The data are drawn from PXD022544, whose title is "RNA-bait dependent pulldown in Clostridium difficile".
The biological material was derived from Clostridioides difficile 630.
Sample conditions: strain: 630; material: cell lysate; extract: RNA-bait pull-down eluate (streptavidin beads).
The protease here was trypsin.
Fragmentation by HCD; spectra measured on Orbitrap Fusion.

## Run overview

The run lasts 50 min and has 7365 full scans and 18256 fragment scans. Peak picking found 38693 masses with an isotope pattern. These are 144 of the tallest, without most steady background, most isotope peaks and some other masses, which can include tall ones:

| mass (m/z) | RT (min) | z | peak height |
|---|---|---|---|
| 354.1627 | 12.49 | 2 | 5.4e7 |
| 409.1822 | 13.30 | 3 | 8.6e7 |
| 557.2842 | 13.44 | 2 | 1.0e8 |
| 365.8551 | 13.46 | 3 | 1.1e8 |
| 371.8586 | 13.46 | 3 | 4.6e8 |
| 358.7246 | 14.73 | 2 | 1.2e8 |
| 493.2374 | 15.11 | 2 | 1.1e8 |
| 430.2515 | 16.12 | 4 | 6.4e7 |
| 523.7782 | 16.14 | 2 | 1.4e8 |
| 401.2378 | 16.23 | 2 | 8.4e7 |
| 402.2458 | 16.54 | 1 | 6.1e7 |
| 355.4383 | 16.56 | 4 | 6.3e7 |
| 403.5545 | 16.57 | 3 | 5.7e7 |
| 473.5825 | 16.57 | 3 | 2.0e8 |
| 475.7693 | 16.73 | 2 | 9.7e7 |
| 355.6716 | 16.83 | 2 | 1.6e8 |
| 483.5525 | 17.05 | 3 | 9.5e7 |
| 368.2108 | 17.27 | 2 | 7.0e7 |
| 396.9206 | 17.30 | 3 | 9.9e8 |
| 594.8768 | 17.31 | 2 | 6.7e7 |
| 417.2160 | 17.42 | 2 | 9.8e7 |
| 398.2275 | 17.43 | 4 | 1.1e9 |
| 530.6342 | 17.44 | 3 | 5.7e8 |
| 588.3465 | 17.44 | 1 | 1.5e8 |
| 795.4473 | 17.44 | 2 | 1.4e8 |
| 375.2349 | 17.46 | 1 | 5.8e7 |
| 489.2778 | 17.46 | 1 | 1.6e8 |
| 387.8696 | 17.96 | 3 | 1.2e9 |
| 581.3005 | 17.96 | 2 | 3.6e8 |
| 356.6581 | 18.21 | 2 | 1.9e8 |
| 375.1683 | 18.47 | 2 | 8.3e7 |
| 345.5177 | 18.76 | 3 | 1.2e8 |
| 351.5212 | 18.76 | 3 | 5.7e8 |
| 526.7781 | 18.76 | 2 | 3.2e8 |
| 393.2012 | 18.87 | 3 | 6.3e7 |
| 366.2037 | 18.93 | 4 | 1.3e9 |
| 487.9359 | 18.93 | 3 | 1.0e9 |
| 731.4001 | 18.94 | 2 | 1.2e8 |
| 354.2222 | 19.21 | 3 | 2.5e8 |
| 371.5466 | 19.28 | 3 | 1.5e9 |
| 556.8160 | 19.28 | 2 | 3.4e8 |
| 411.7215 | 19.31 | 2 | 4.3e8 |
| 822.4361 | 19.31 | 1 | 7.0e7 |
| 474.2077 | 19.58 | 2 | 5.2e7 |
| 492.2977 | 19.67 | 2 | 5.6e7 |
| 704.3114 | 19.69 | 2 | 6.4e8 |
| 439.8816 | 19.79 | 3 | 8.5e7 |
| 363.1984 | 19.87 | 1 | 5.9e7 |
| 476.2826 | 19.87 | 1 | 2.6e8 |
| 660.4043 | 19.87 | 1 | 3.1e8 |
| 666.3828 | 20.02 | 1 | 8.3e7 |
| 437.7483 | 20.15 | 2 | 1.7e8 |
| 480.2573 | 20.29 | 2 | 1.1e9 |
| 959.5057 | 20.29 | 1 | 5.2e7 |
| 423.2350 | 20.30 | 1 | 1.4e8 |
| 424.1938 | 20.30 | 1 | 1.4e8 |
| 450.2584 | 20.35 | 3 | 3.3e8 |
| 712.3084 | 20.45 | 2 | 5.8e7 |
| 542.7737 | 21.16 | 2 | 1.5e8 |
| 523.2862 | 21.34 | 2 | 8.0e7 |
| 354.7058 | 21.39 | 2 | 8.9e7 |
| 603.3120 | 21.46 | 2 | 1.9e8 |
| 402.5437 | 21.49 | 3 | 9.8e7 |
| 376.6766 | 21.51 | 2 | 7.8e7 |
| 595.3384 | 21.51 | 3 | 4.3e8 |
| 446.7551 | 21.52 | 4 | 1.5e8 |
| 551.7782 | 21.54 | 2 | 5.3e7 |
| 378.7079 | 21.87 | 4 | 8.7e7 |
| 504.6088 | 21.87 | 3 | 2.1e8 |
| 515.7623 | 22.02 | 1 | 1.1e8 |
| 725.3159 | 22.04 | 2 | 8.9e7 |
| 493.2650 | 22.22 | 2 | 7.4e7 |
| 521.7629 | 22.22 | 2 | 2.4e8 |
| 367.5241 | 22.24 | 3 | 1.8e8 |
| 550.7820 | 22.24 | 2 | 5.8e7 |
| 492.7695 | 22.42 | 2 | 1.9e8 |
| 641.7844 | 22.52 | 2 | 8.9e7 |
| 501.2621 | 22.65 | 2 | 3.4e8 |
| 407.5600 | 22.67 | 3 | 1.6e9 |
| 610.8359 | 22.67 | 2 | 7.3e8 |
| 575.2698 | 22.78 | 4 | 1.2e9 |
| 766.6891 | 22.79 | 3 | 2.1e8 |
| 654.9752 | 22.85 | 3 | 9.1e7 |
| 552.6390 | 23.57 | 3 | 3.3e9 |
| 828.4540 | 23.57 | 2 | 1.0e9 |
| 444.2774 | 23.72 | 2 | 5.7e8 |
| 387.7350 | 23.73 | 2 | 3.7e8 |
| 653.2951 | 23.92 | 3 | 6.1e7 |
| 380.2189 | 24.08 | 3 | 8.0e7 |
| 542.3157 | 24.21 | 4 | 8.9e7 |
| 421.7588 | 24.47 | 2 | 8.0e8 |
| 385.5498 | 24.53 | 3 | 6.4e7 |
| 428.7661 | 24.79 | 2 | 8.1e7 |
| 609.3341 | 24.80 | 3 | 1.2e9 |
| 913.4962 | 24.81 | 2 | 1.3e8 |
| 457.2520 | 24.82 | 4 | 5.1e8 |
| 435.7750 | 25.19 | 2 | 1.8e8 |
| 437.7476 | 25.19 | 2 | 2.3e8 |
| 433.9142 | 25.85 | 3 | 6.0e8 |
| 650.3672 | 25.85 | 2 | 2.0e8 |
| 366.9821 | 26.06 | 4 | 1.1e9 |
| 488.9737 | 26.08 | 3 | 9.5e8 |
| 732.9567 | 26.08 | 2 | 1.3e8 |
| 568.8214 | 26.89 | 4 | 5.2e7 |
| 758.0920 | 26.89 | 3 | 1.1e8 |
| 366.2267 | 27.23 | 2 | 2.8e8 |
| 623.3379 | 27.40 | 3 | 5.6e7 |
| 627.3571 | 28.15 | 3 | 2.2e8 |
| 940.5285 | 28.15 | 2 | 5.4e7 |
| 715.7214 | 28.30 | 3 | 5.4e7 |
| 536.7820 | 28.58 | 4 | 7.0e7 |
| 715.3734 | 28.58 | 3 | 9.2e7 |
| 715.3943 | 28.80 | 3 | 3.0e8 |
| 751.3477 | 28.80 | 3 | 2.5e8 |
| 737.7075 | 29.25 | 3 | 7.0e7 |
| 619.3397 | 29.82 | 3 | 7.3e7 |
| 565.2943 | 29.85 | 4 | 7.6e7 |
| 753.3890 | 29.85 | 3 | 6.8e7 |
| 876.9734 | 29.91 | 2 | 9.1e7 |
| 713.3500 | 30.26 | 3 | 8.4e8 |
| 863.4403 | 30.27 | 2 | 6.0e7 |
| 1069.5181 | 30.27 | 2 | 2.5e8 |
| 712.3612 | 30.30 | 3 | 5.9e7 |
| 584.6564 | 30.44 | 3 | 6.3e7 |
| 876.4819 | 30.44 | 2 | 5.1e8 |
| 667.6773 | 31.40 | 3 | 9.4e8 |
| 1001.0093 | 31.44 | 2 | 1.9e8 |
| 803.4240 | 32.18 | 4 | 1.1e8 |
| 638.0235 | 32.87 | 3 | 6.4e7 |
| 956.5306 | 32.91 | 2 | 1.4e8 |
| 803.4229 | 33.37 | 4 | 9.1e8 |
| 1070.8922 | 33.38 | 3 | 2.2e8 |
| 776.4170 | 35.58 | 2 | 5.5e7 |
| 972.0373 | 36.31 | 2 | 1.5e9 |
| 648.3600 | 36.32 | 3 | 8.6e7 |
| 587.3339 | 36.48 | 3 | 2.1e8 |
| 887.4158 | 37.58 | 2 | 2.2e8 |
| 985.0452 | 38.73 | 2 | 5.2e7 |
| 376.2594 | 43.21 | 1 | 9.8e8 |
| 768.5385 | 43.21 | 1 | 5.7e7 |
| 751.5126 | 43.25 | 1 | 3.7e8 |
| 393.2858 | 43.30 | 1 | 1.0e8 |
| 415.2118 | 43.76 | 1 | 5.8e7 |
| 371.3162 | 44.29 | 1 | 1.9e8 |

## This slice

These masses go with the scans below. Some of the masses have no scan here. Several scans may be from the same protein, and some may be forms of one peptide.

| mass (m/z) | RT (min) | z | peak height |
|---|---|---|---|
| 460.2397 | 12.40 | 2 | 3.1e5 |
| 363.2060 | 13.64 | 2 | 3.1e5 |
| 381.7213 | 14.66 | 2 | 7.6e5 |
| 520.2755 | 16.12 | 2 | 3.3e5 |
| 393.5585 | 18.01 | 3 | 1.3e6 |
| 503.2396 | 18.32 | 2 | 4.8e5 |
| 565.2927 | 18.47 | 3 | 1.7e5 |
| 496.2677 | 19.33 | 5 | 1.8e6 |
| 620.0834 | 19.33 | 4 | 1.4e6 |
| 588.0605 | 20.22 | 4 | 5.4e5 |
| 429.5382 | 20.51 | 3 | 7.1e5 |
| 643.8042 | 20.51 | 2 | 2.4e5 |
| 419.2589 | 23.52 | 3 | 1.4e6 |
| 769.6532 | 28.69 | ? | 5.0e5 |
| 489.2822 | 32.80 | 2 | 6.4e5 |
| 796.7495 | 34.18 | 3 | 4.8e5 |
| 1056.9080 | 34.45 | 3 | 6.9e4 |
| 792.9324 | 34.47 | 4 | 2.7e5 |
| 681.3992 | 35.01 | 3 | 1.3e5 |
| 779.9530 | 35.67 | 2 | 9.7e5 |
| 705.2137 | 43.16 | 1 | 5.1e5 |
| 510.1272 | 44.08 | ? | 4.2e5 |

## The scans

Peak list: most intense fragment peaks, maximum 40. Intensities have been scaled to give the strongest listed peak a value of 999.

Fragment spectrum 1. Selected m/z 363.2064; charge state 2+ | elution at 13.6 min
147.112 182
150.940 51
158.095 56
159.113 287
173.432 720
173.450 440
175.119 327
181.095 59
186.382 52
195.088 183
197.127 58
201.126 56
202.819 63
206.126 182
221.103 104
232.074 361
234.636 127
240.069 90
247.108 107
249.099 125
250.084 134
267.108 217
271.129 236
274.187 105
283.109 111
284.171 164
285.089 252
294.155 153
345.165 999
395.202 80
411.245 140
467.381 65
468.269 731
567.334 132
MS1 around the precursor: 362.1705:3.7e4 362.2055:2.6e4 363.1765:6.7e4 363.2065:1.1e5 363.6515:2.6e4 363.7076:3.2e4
Ranked matches:
1) ASVGHVR, probability 0.90
From: DNA topoisomerase 1 (topA, Q18BD6)
Ions assigned: 175.119 = y(1); 274.187 = y(2); 411.245 = y(3); 468.269 = y(4); 234.636 = y(4)(2+); 567.334 = y(5); 284.171 = y(5)(2+); 158.095 = y(1)-NH3; 294.155 = internal VGH

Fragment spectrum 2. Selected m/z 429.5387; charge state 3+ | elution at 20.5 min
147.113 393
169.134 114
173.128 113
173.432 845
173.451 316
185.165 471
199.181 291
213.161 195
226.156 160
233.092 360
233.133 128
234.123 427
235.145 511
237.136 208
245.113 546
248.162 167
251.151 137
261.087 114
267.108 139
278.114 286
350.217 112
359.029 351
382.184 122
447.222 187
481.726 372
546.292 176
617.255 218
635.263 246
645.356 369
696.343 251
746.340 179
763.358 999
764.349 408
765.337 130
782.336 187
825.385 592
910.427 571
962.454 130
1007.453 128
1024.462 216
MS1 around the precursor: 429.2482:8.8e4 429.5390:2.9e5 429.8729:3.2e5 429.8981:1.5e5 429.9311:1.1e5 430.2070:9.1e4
Ranked matches:
1) VYNFSEREDK, probability 0.90
From: DNA topoisomerase 1 (topA, Q18BD6)
Ions assigned: 147.113 = y(1); 763.358 = y(6); 382.184 = y(6)(2+); 910.427 = y(7); 1024.462 = y(8); 245.113 = y(2)-NH3; 1007.453 = b(8)-H2O; 235.145 = a(2)

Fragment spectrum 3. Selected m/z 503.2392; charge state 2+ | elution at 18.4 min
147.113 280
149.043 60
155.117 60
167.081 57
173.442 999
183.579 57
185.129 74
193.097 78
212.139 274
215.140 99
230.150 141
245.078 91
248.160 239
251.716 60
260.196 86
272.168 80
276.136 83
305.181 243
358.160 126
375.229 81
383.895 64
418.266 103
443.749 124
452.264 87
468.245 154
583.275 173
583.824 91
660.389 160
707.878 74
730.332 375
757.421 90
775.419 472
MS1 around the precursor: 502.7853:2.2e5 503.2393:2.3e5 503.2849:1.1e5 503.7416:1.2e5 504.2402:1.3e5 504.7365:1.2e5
Ranked matches:
1) M(ox)KFDGYTK, probability 0.90
From: DNA topoisomerase 1 (topA, Q18BD6)
Ions assigned: 147.113 = y(1); 248.160 = y(2); 468.245 = y(4); 583.275 = y(5); 730.332 = y(6); 276.136 = b(2); 230.150 = y(2)-H2O; 212.139 = b(2)-CH4SO
Likely co-fragmented peptide: TKDEIIGTK [z=2] - 305.181 = y(3); 418.266 = y(4); 660.389 = y(6); 775.419 = y(7)

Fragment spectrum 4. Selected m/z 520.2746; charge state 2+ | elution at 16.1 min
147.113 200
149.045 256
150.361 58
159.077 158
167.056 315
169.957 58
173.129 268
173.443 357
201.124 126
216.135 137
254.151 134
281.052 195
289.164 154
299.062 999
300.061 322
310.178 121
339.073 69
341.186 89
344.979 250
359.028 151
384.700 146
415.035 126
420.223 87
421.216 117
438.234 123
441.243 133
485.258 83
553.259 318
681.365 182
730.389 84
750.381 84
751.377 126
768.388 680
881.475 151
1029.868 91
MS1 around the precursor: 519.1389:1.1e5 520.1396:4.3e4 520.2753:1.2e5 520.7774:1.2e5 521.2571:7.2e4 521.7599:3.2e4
Ranked matches:
1) ASLSKDQYK, probability 0.99
From: DNA topoisomerase 1 (topA, Q18BD6)
Ions assigned: 147.113 = y(1); 310.178 = y(2); 438.234 = y(3); 553.259 = y(4); 681.365 = y(5); 341.186 = y(5)(2+); 768.388 = y(6); 384.700 = y(6)(2+); 881.475 = y(7); 441.243 = y(7)(2+); 159.077 = b(2); 420.223 = y(3)-H2O; 421.216 = y(3)-NH3; 750.381 = y(6)-H2O; 751.377 = y(6)-NH3; 254.151 = b(3)-H2O

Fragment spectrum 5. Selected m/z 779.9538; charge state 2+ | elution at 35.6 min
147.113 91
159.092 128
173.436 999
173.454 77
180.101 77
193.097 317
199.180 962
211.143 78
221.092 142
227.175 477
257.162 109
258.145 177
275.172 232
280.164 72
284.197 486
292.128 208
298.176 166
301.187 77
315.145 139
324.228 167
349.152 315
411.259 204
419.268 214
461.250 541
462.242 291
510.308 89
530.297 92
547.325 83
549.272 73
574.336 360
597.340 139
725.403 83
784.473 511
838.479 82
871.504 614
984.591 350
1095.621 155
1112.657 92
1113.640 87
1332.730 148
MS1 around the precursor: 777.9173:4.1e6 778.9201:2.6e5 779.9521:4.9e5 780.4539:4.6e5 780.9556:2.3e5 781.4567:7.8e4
Ranked matches:
1) LLGYQISPILWQK, probability 0.99
From: DNA topoisomerase 1 (topA, Q18BD6)
Ions assigned: 147.113 = y(1); 275.172 = y(2); 461.250 = y(3); 574.336 = y(4); 784.473 = y(6); 871.504 = y(7); 984.591 = y(8); 1112.657 = y(9); 1332.730 = y(11); 227.175 = b(2); 284.197 = b(3); 257.162 = y(2)-H2O; 258.145 = y(2)-NH3; 1095.621 = y(9)-NH3; 199.180 = a(2); 193.097 = internal GY-CO; 211.143 = internal PI; 221.092 = internal GY; 280.164 = internal ISP-H2O; 292.128 = internal YQ; 298.176 = internal ISP; 315.145 = internal WQ; 324.228 = internal PIL; 349.152 = internal GYQ; 411.259 = internal ISPI; 510.308 = internal PILW; 159.092 = imm W

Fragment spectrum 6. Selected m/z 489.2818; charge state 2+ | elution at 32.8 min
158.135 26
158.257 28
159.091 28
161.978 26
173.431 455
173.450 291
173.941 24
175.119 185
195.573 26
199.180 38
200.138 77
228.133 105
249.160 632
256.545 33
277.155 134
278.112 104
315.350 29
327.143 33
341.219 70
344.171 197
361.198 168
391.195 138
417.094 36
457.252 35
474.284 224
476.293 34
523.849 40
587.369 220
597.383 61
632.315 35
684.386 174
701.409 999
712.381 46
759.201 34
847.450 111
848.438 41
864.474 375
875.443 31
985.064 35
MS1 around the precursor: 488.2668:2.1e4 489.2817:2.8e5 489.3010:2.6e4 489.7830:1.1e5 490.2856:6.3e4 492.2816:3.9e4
Ranked matches:
1) LYNLIWR, probability 0.99
From: DNA topoisomerase 1 (topA, Q18BD6)
Ions assigned: 175.119 = y(1); 361.198 = y(2); 474.284 = y(3); 587.369 = y(4); 701.409 = y(5); 864.474 = y(6); 277.155 = b(2); 391.195 = b(3); 344.171 = y(2)-NH3; 457.252 = y(3)-NH3; 684.386 = y(5)-NH3; 847.450 = y(6)-NH3; 249.160 = a(2); 200.138 = internal NL-CO; 228.133 = internal NL; 278.112 = internal YN; 341.219 = internal NLI; 159.091 = imm W

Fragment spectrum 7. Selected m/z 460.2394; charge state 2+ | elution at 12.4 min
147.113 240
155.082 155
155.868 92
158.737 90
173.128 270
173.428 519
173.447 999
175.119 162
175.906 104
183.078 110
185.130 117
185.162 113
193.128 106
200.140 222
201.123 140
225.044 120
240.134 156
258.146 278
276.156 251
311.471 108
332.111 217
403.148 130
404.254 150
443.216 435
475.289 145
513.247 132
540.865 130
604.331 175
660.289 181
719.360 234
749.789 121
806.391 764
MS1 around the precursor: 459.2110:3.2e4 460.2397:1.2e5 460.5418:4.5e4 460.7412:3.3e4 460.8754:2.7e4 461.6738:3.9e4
Ranked matches:
1) ISDEAKEK, probability 0.99
From: DNA topoisomerase 1 (topA, Q18BD6)
Ions assigned: 147.113 = y(1); 276.156 = y(2); 404.254 = y(3); 475.289 = y(4); 604.331 = y(5); 719.360 = y(6); 806.391 = y(7); 201.123 = b(2); 258.146 = y(2)-H2O; 173.128 = a(2); 332.111 = internal SDE; 403.148 = internal SDEA

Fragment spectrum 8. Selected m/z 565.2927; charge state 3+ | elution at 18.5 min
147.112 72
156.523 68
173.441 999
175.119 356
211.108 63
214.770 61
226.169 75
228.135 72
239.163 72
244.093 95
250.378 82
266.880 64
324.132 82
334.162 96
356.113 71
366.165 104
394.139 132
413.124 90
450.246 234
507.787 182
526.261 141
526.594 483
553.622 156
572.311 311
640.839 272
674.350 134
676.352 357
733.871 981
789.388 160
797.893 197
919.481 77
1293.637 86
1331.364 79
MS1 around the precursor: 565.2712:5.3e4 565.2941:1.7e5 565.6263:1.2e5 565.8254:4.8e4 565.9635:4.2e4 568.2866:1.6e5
Ranked matches:
1) VQDAHEAIRPTSVDR, probability 0.99
From: DNA topoisomerase 1 (topA, Q18BD6)
Ions assigned: 175.119 = y(1); 674.350 = y(6); 507.787 = y(9)(2+); 572.311 = y(10)(2+); 640.839 = y(11)(2+); 676.352 = y(12)(2+); 733.871 = y(13)(2+); 797.893 = y(14)(2+); 228.135 = b(2); 789.388 = y(14)-NH3(2+); 211.108 = b(2)-NH3; 244.093 = internal QD; 324.132 = internal DAH

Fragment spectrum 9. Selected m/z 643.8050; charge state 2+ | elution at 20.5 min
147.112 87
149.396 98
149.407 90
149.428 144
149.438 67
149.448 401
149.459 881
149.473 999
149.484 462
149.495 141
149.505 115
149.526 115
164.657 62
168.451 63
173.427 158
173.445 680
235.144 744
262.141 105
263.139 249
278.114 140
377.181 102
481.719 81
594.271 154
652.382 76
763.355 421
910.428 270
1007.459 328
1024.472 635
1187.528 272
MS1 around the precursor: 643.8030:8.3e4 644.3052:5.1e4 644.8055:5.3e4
Same neutral mass as scan 2, in a different charge state and at about the same time. Recurring here: scan 2's y(1), y(6), y(7) and y(8).
Ranked matches:
1) VYNFSEREDK, probability 0.99
From: DNA topoisomerase 1 (topA, Q18BD6)
Ions assigned: 147.112 = y(1); 262.141 = y(2); 763.355 = y(6); 910.428 = y(7); 1024.472 = y(8); 1187.528 = y(9); 594.271 = y(9)(2+); 263.139 = b(2); 377.181 = b(3); 1007.459 = b(8)-H2O; 235.144 = a(2); 278.114 = internal YN

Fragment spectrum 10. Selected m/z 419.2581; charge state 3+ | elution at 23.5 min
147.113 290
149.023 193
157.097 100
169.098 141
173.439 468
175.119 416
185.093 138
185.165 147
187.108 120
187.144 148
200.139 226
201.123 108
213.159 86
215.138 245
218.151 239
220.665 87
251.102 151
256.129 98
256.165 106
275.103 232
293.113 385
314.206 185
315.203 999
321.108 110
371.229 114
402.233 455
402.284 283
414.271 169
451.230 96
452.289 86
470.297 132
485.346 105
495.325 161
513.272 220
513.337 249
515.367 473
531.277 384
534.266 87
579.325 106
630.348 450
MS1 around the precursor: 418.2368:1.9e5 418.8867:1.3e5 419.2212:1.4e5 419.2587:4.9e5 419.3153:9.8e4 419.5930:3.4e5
Ranked matches:
1) AKTLVIVESPAK, probability 0.99
From: DNA topoisomerase 1 (topA, Q18BD6)
Ions assigned: 147.113 = y(1); 218.151 = y(2); 315.203 = y(3); 402.233 = y(4); 531.277 = y(5); 630.348 = y(6); 200.139 = b(2); 414.271 = b(4); 513.337 = b(5); 201.123 = y(2)-NH3; 495.325 = b(5)-H2O; 485.346 = a(5); 157.097 = internal SP-CO; 169.098 = internal PA; 185.093 = internal SP; 185.165 = internal LV-CO; 187.144 = internal TL-CO; 213.159 = internal LV; 215.138 = internal TL; 256.129 = internal SPA; 314.206 = internal TLV

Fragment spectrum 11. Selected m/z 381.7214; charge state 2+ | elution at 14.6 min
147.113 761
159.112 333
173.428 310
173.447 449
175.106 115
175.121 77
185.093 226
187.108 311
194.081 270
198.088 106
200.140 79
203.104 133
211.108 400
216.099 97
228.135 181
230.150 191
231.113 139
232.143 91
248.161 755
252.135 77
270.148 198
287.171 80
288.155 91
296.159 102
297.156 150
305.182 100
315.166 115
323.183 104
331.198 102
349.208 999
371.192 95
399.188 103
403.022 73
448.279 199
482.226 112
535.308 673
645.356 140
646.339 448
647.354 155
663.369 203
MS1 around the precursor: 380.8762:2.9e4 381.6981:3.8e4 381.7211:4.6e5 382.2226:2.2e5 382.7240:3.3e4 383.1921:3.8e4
Ranked matches:
1) VQSVTTK, probability 0.99
From: DNA topoisomerase 1 (topA, Q18BD6)
Ions assigned: 147.113 = y(1); 248.161 = y(2); 349.208 = y(3); 448.279 = y(4); 535.308 = y(5); 663.369 = y(6); 228.135 = b(2); 315.166 = b(3); 230.150 = y(2)-H2O; 331.198 = y(3)-H2O; 645.356 = y(6)-H2O; 646.339 = y(6)-NH3; 323.183 = y(6)-H2O(2+); 211.108 = b(2)-NH3; 297.156 = b(3)-H2O; 200.140 = a(2); 287.171 = a(3); 159.112 = internal SV-CO; 175.106 = internal TT-CO; 185.093 = internal TT-H2O; 187.108 = internal SV; 198.088 = internal QS-H2O; 203.104 = internal TT; 216.099 = internal QS; 288.155 = internal SVT

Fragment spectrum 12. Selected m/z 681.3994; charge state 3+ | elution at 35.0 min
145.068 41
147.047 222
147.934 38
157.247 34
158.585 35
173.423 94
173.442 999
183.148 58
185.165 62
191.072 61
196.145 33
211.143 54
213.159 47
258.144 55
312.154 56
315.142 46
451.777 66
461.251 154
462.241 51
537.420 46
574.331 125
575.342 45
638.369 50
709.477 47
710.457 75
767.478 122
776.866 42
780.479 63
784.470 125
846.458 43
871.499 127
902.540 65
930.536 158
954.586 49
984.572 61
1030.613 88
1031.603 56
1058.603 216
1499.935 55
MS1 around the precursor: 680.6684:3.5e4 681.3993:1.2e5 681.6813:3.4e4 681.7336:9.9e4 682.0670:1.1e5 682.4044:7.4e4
Relative to scan 5, the neutral mass is about 483.28 Da heavier. The peaks in common include scan 5's y(3), y(4), y(6), y(7) and y(8). Shifted by that mass: that scan's b(2) to 710.457 (b(6) here), b(3) to 767.478 (b(7) here).
Ranked matches:
1) VLDRLLGYQISPILWQK, probability 0.99
From: DNA topoisomerase 1 (topA, Q18BD6)
Ions assigned: 461.251 = y(3); 574.331 = y(4); 784.470 = y(6); 871.499 = y(7); 984.572 = y(8); 638.369 = y(10)(2+); 213.159 = b(2); 710.457 = b(6); 767.478 = b(7); 930.536 = b(8); 1058.603 = b(9); 258.144 = y(2)-NH3; 185.165 = a(2); 902.540 = a(8)

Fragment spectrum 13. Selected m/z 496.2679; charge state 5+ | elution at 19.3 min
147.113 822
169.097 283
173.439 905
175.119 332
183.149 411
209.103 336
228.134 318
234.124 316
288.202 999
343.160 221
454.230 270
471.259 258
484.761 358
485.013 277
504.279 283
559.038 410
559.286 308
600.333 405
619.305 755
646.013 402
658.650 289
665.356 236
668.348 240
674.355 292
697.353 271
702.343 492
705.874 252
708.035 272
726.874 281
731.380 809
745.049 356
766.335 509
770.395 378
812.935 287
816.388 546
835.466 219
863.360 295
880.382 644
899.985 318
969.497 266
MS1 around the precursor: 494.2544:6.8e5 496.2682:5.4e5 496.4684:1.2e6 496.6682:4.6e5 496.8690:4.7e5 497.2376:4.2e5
Ranked matches:
1) KVQDAHEAIRPTSVDRTPESIK, probability 0.90
From: DNA topoisomerase 1 (topA, Q18BD6)
Ions assigned: 147.113 = y(1); 665.356 = y(12)(2+); 835.466 = y(15)(2+); 899.985 = y(16)(2+); 600.333 = y(16)(3+); 646.013 = y(17)(3+); 708.035 = y(19)(3+); 471.259 = b(4); 454.230 = b(4)-NH3; 343.160 = internal VQD
Likely co-fragmented peptide: INM(ox)DTDLR [z=2] - 175.119 = y(1); 228.134 = b(2); 288.202 = y(2); 504.279 = y(4); 619.305 = y(5); 766.335 = y(6); 880.382 = y(7)

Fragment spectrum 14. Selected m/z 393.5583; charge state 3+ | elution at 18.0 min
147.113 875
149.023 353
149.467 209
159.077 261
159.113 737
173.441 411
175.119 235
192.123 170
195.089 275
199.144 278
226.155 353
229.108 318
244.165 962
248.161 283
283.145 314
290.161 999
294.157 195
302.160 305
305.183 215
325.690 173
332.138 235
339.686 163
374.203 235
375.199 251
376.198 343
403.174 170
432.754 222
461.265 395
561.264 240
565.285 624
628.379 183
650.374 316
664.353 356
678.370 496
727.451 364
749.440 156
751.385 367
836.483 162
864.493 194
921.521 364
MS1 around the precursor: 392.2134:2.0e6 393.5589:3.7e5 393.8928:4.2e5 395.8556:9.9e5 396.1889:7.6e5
Against scan 1, the neutral mass is about 453.25 Da heavier. Moved by the same mass, divided by the ion's charge: scan 1's y(1) to 628.379 (y(5) here), y(2) to 727.451 (y(6) here), y(3) to 864.493 (y(7) here), y(4) to 921.521 (y(8) here), y(4)(2+) to 461.265 (y(8)(2+) here).
Ranked matches:
1) ASVGHVRDLPK, probability 0.99
From: DNA topoisomerase 1 (topA, Q18BD6)
Ions assigned: 147.113 = y(1); 244.165 = y(2); 628.379 = y(5); 727.451 = y(6); 864.493 = y(7); 432.754 = y(7)(2+); 921.521 = y(8); 461.265 = y(8)(2+); 159.077 = b(2); 226.155 = y(2)-H2O; 294.157 = internal VGH

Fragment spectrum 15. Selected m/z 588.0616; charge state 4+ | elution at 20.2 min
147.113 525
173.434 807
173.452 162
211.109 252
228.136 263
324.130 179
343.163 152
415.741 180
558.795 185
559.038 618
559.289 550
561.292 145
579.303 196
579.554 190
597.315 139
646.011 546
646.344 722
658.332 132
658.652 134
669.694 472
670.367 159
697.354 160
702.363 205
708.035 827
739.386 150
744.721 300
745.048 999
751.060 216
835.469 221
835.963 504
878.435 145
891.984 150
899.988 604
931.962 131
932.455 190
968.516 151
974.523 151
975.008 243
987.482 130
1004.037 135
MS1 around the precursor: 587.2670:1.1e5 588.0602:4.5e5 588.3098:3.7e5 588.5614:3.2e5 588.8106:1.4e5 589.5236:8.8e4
Compared with scan 13, this peptide measures about 128.09 Da lighter. Shared peaks include that scan's y(1), y(15)(2+), y(16)(2+), y(17)(3+) and y(19)(3+). Shifted by that mass: scan 13's b(4) to 343.163 (b(3) here).
Ranked matches:
1) VQDAHEAIRPTSVDRTPESIK, probability 0.90
From: DNA topoisomerase 1 (topA, Q18BD6)
Ions assigned: 147.113 = y(1); 415.741 = y(7)(2+); 835.469 = y(15)(2+); 899.988 = y(16)(2+); 968.516 = y(17)(2+); 646.011 = y(17)(3+); 1004.037 = y(18)(2+); 669.694 = y(18)(3+); 708.035 = y(19)(3+); 228.136 = b(2); 343.163 = b(3); 559.289 = b(10)(2+); 697.354 = b(19)(3+); 211.109 = b(2)-NH3; 324.130 = internal DAH; 646.344 = y(17)(3+)+i

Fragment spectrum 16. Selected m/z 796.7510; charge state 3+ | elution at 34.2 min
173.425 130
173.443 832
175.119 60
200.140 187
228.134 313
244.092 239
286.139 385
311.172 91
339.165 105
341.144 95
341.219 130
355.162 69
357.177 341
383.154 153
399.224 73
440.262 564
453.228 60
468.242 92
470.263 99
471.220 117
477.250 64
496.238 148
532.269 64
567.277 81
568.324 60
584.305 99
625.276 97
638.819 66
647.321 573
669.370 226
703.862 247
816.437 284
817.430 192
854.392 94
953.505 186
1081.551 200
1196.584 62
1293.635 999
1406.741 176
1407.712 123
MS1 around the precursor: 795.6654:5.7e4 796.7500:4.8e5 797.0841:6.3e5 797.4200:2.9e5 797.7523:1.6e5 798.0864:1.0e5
Ranked matches:
1) GDILNIENILPDQHFTQPPAR, probability 0.99
From: DNA topoisomerase 1 (topA, Q18BD6)
Ions assigned: 175.119 = y(1); 440.262 = y(4); 568.324 = y(5); 669.370 = y(6); 816.437 = y(7); 953.505 = y(8); 477.250 = y(8)(2+); 1081.551 = y(9); 1196.584 = y(10); 1293.635 = y(11); 647.321 = y(11)(2+); 1406.741 = y(12); 703.862 = y(12)(2+); 817.430 = y(14)(2+); 286.139 = b(3); 399.224 = b(4); 468.242 = y(8)-H2O(2+); 532.269 = y(9)-H2O(2+); 496.238 = b(5)-NH3; 200.140 = internal LN-CO; 228.134 = internal LN; 244.092 = internal EN; 339.165 = internal NIE-H2O; 341.144 = internal PDQ; 341.219 = internal ILN; 357.177 = internal NIE; 470.263 = internal LNIE; 471.220 = internal NIEN; 625.276 = internal PDQHF

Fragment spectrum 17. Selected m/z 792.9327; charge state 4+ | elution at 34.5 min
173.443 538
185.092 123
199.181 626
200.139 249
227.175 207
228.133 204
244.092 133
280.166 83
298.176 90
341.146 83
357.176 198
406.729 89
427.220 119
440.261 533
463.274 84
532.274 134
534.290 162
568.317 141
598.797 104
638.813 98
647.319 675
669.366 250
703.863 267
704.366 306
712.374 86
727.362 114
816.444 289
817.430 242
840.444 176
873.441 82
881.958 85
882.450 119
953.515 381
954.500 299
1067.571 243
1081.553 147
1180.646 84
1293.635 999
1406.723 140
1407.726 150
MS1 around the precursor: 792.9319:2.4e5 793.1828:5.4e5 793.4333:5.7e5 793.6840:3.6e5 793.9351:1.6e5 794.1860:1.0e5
Relative to scan 16, this peptide measures about 780.47 Da heavier. Recurring here: scan 16's y(6), y(7), y(9), y(11), y(11)(2+), y(12), y(12)(2+) and y(14)(2+).
Ranked matches:
1) ILPSIEKGDILNIENILPDQHFTQPPAR, probability 0.90
From: DNA topoisomerase 1 (topA, Q18BD6)
Ions assigned: 440.261 = y(4); 568.317 = y(5); 669.366 = y(6); 816.444 = y(7); 1081.553 = y(9); 598.797 = y(10)(2+); 1293.635 = y(11); 647.319 = y(11)(2+); 1406.723 = y(12); 703.863 = y(12)(2+); 817.430 = y(14)(2+); 881.958 = y(15)(2+); 882.450 = y(23)(3+); 227.175 = b(2); 953.515 = b(9); 532.274 = y(9)-H2O(2+); 638.813 = y(11)-NH3(2+); 873.441 = y(15)-NH3(2+); 199.181 = a(2); 185.092 = internal PS; 200.139 = internal LN-CO; 228.133 = internal LN; 244.092 = internal EN; 280.166 = internal LPS-H2O; 298.176 = internal LPS; 341.146 = internal PDQ; 357.176 = internal NIE; 427.220 = internal PSIE; 704.366 = y(12)(2+)+i; 1407.726 = y(12)+i

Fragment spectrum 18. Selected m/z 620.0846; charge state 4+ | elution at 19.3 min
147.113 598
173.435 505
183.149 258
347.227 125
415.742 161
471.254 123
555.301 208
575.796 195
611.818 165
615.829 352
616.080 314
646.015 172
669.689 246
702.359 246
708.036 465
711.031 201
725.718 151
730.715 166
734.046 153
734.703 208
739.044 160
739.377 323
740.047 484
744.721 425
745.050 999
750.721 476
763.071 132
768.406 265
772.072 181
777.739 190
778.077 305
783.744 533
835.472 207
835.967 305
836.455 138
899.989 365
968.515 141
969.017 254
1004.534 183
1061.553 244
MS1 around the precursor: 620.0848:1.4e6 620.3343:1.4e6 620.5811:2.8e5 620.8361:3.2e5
The same neutral mass as scan 13, at another charge and at about the same time. Shared peaks include scan 13's b(4), y(1), y(15)(2+), y(16)(2+), y(17)(3+) and y(19)(3+).
Ranked matches:
1) KVQDAHEAIRPTSVDRTPESIK, probability 0.99
From: DNA topoisomerase 1 (topA, Q18BD6)
Ions assigned: 147.113 = y(1); 347.227 = y(3); 415.742 = y(7)(2+); 835.472 = y(15)(2+); 899.989 = y(16)(2+); 968.515 = y(17)(2+); 646.015 = y(17)(3+); 669.689 = y(18)(3+); 1061.553 = y(19)(2+); 708.036 = y(19)(3+); 750.721 = y(20)(3+); 783.744 = y(21)(3+); 471.254 = b(4); 711.031 = b(19)(3+); 740.047 = b(20)(3+); 777.739 = b(21)(3+); 615.829 = precursor-NH3(4+); 616.080 = precursor-NH3(4+)+i; 778.077 = b(21)(3+)+i; 835.967 = y(15)(2+)+i; 969.017 = y(17)(2+)+i

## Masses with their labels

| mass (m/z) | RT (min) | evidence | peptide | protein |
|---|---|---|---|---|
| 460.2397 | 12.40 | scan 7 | ISDEAKEK | topA |
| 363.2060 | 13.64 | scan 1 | ASVGHVR | topA |
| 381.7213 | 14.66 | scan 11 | VQSVTTK | topA |
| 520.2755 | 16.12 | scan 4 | ASLSKDQYK | topA |
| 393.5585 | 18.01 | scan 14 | ASVGHVRDLPK | topA |
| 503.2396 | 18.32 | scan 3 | M(ox)KFDGYTK | topA |
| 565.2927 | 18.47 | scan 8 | VQDAHEAIRPTSVDR | topA |
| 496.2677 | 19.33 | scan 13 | KVQDAHEAIRPTSVDRTPESIK | topA |
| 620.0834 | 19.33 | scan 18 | KVQDAHEAIRPTSVDRTPESIK | topA |
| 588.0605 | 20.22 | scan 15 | VQDAHEAIRPTSVDRTPESIK | topA |
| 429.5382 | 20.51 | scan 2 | VYNFSEREDK | topA |
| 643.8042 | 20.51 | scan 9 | VYNFSEREDK | topA |
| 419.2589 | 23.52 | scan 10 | AKTLVIVESPAK | topA |
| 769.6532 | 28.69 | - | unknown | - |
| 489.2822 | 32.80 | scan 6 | LYNLIWR | topA |
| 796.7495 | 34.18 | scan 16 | GDILNIENILPDQHFTQPPAR | topA |
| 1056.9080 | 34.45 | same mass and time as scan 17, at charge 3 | ILPSIEKGDILNIENILPDQHFTQPPAR | topA |
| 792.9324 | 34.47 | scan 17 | ILPSIEKGDILNIENILPDQHFTQPPAR | topA |
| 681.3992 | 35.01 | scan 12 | VLDRLLGYQISPILWQK | topA |
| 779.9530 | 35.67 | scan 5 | LLGYQISPILWQK | topA |
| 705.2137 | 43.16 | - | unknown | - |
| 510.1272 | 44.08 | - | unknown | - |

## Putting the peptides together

- Scans 1, 2, 3, 4, 5, 6, 7, 8, 9, 10, 11, 12, 13, 14, 15, 16, 17 and 18: 16 peptides of DNA topoisomerase 1 (topA, Q18BD6). These scans cover residues 2-13, 30-40, 142-158, 168-174, 308-315, 343-380 and 413-458 of its 695 residues.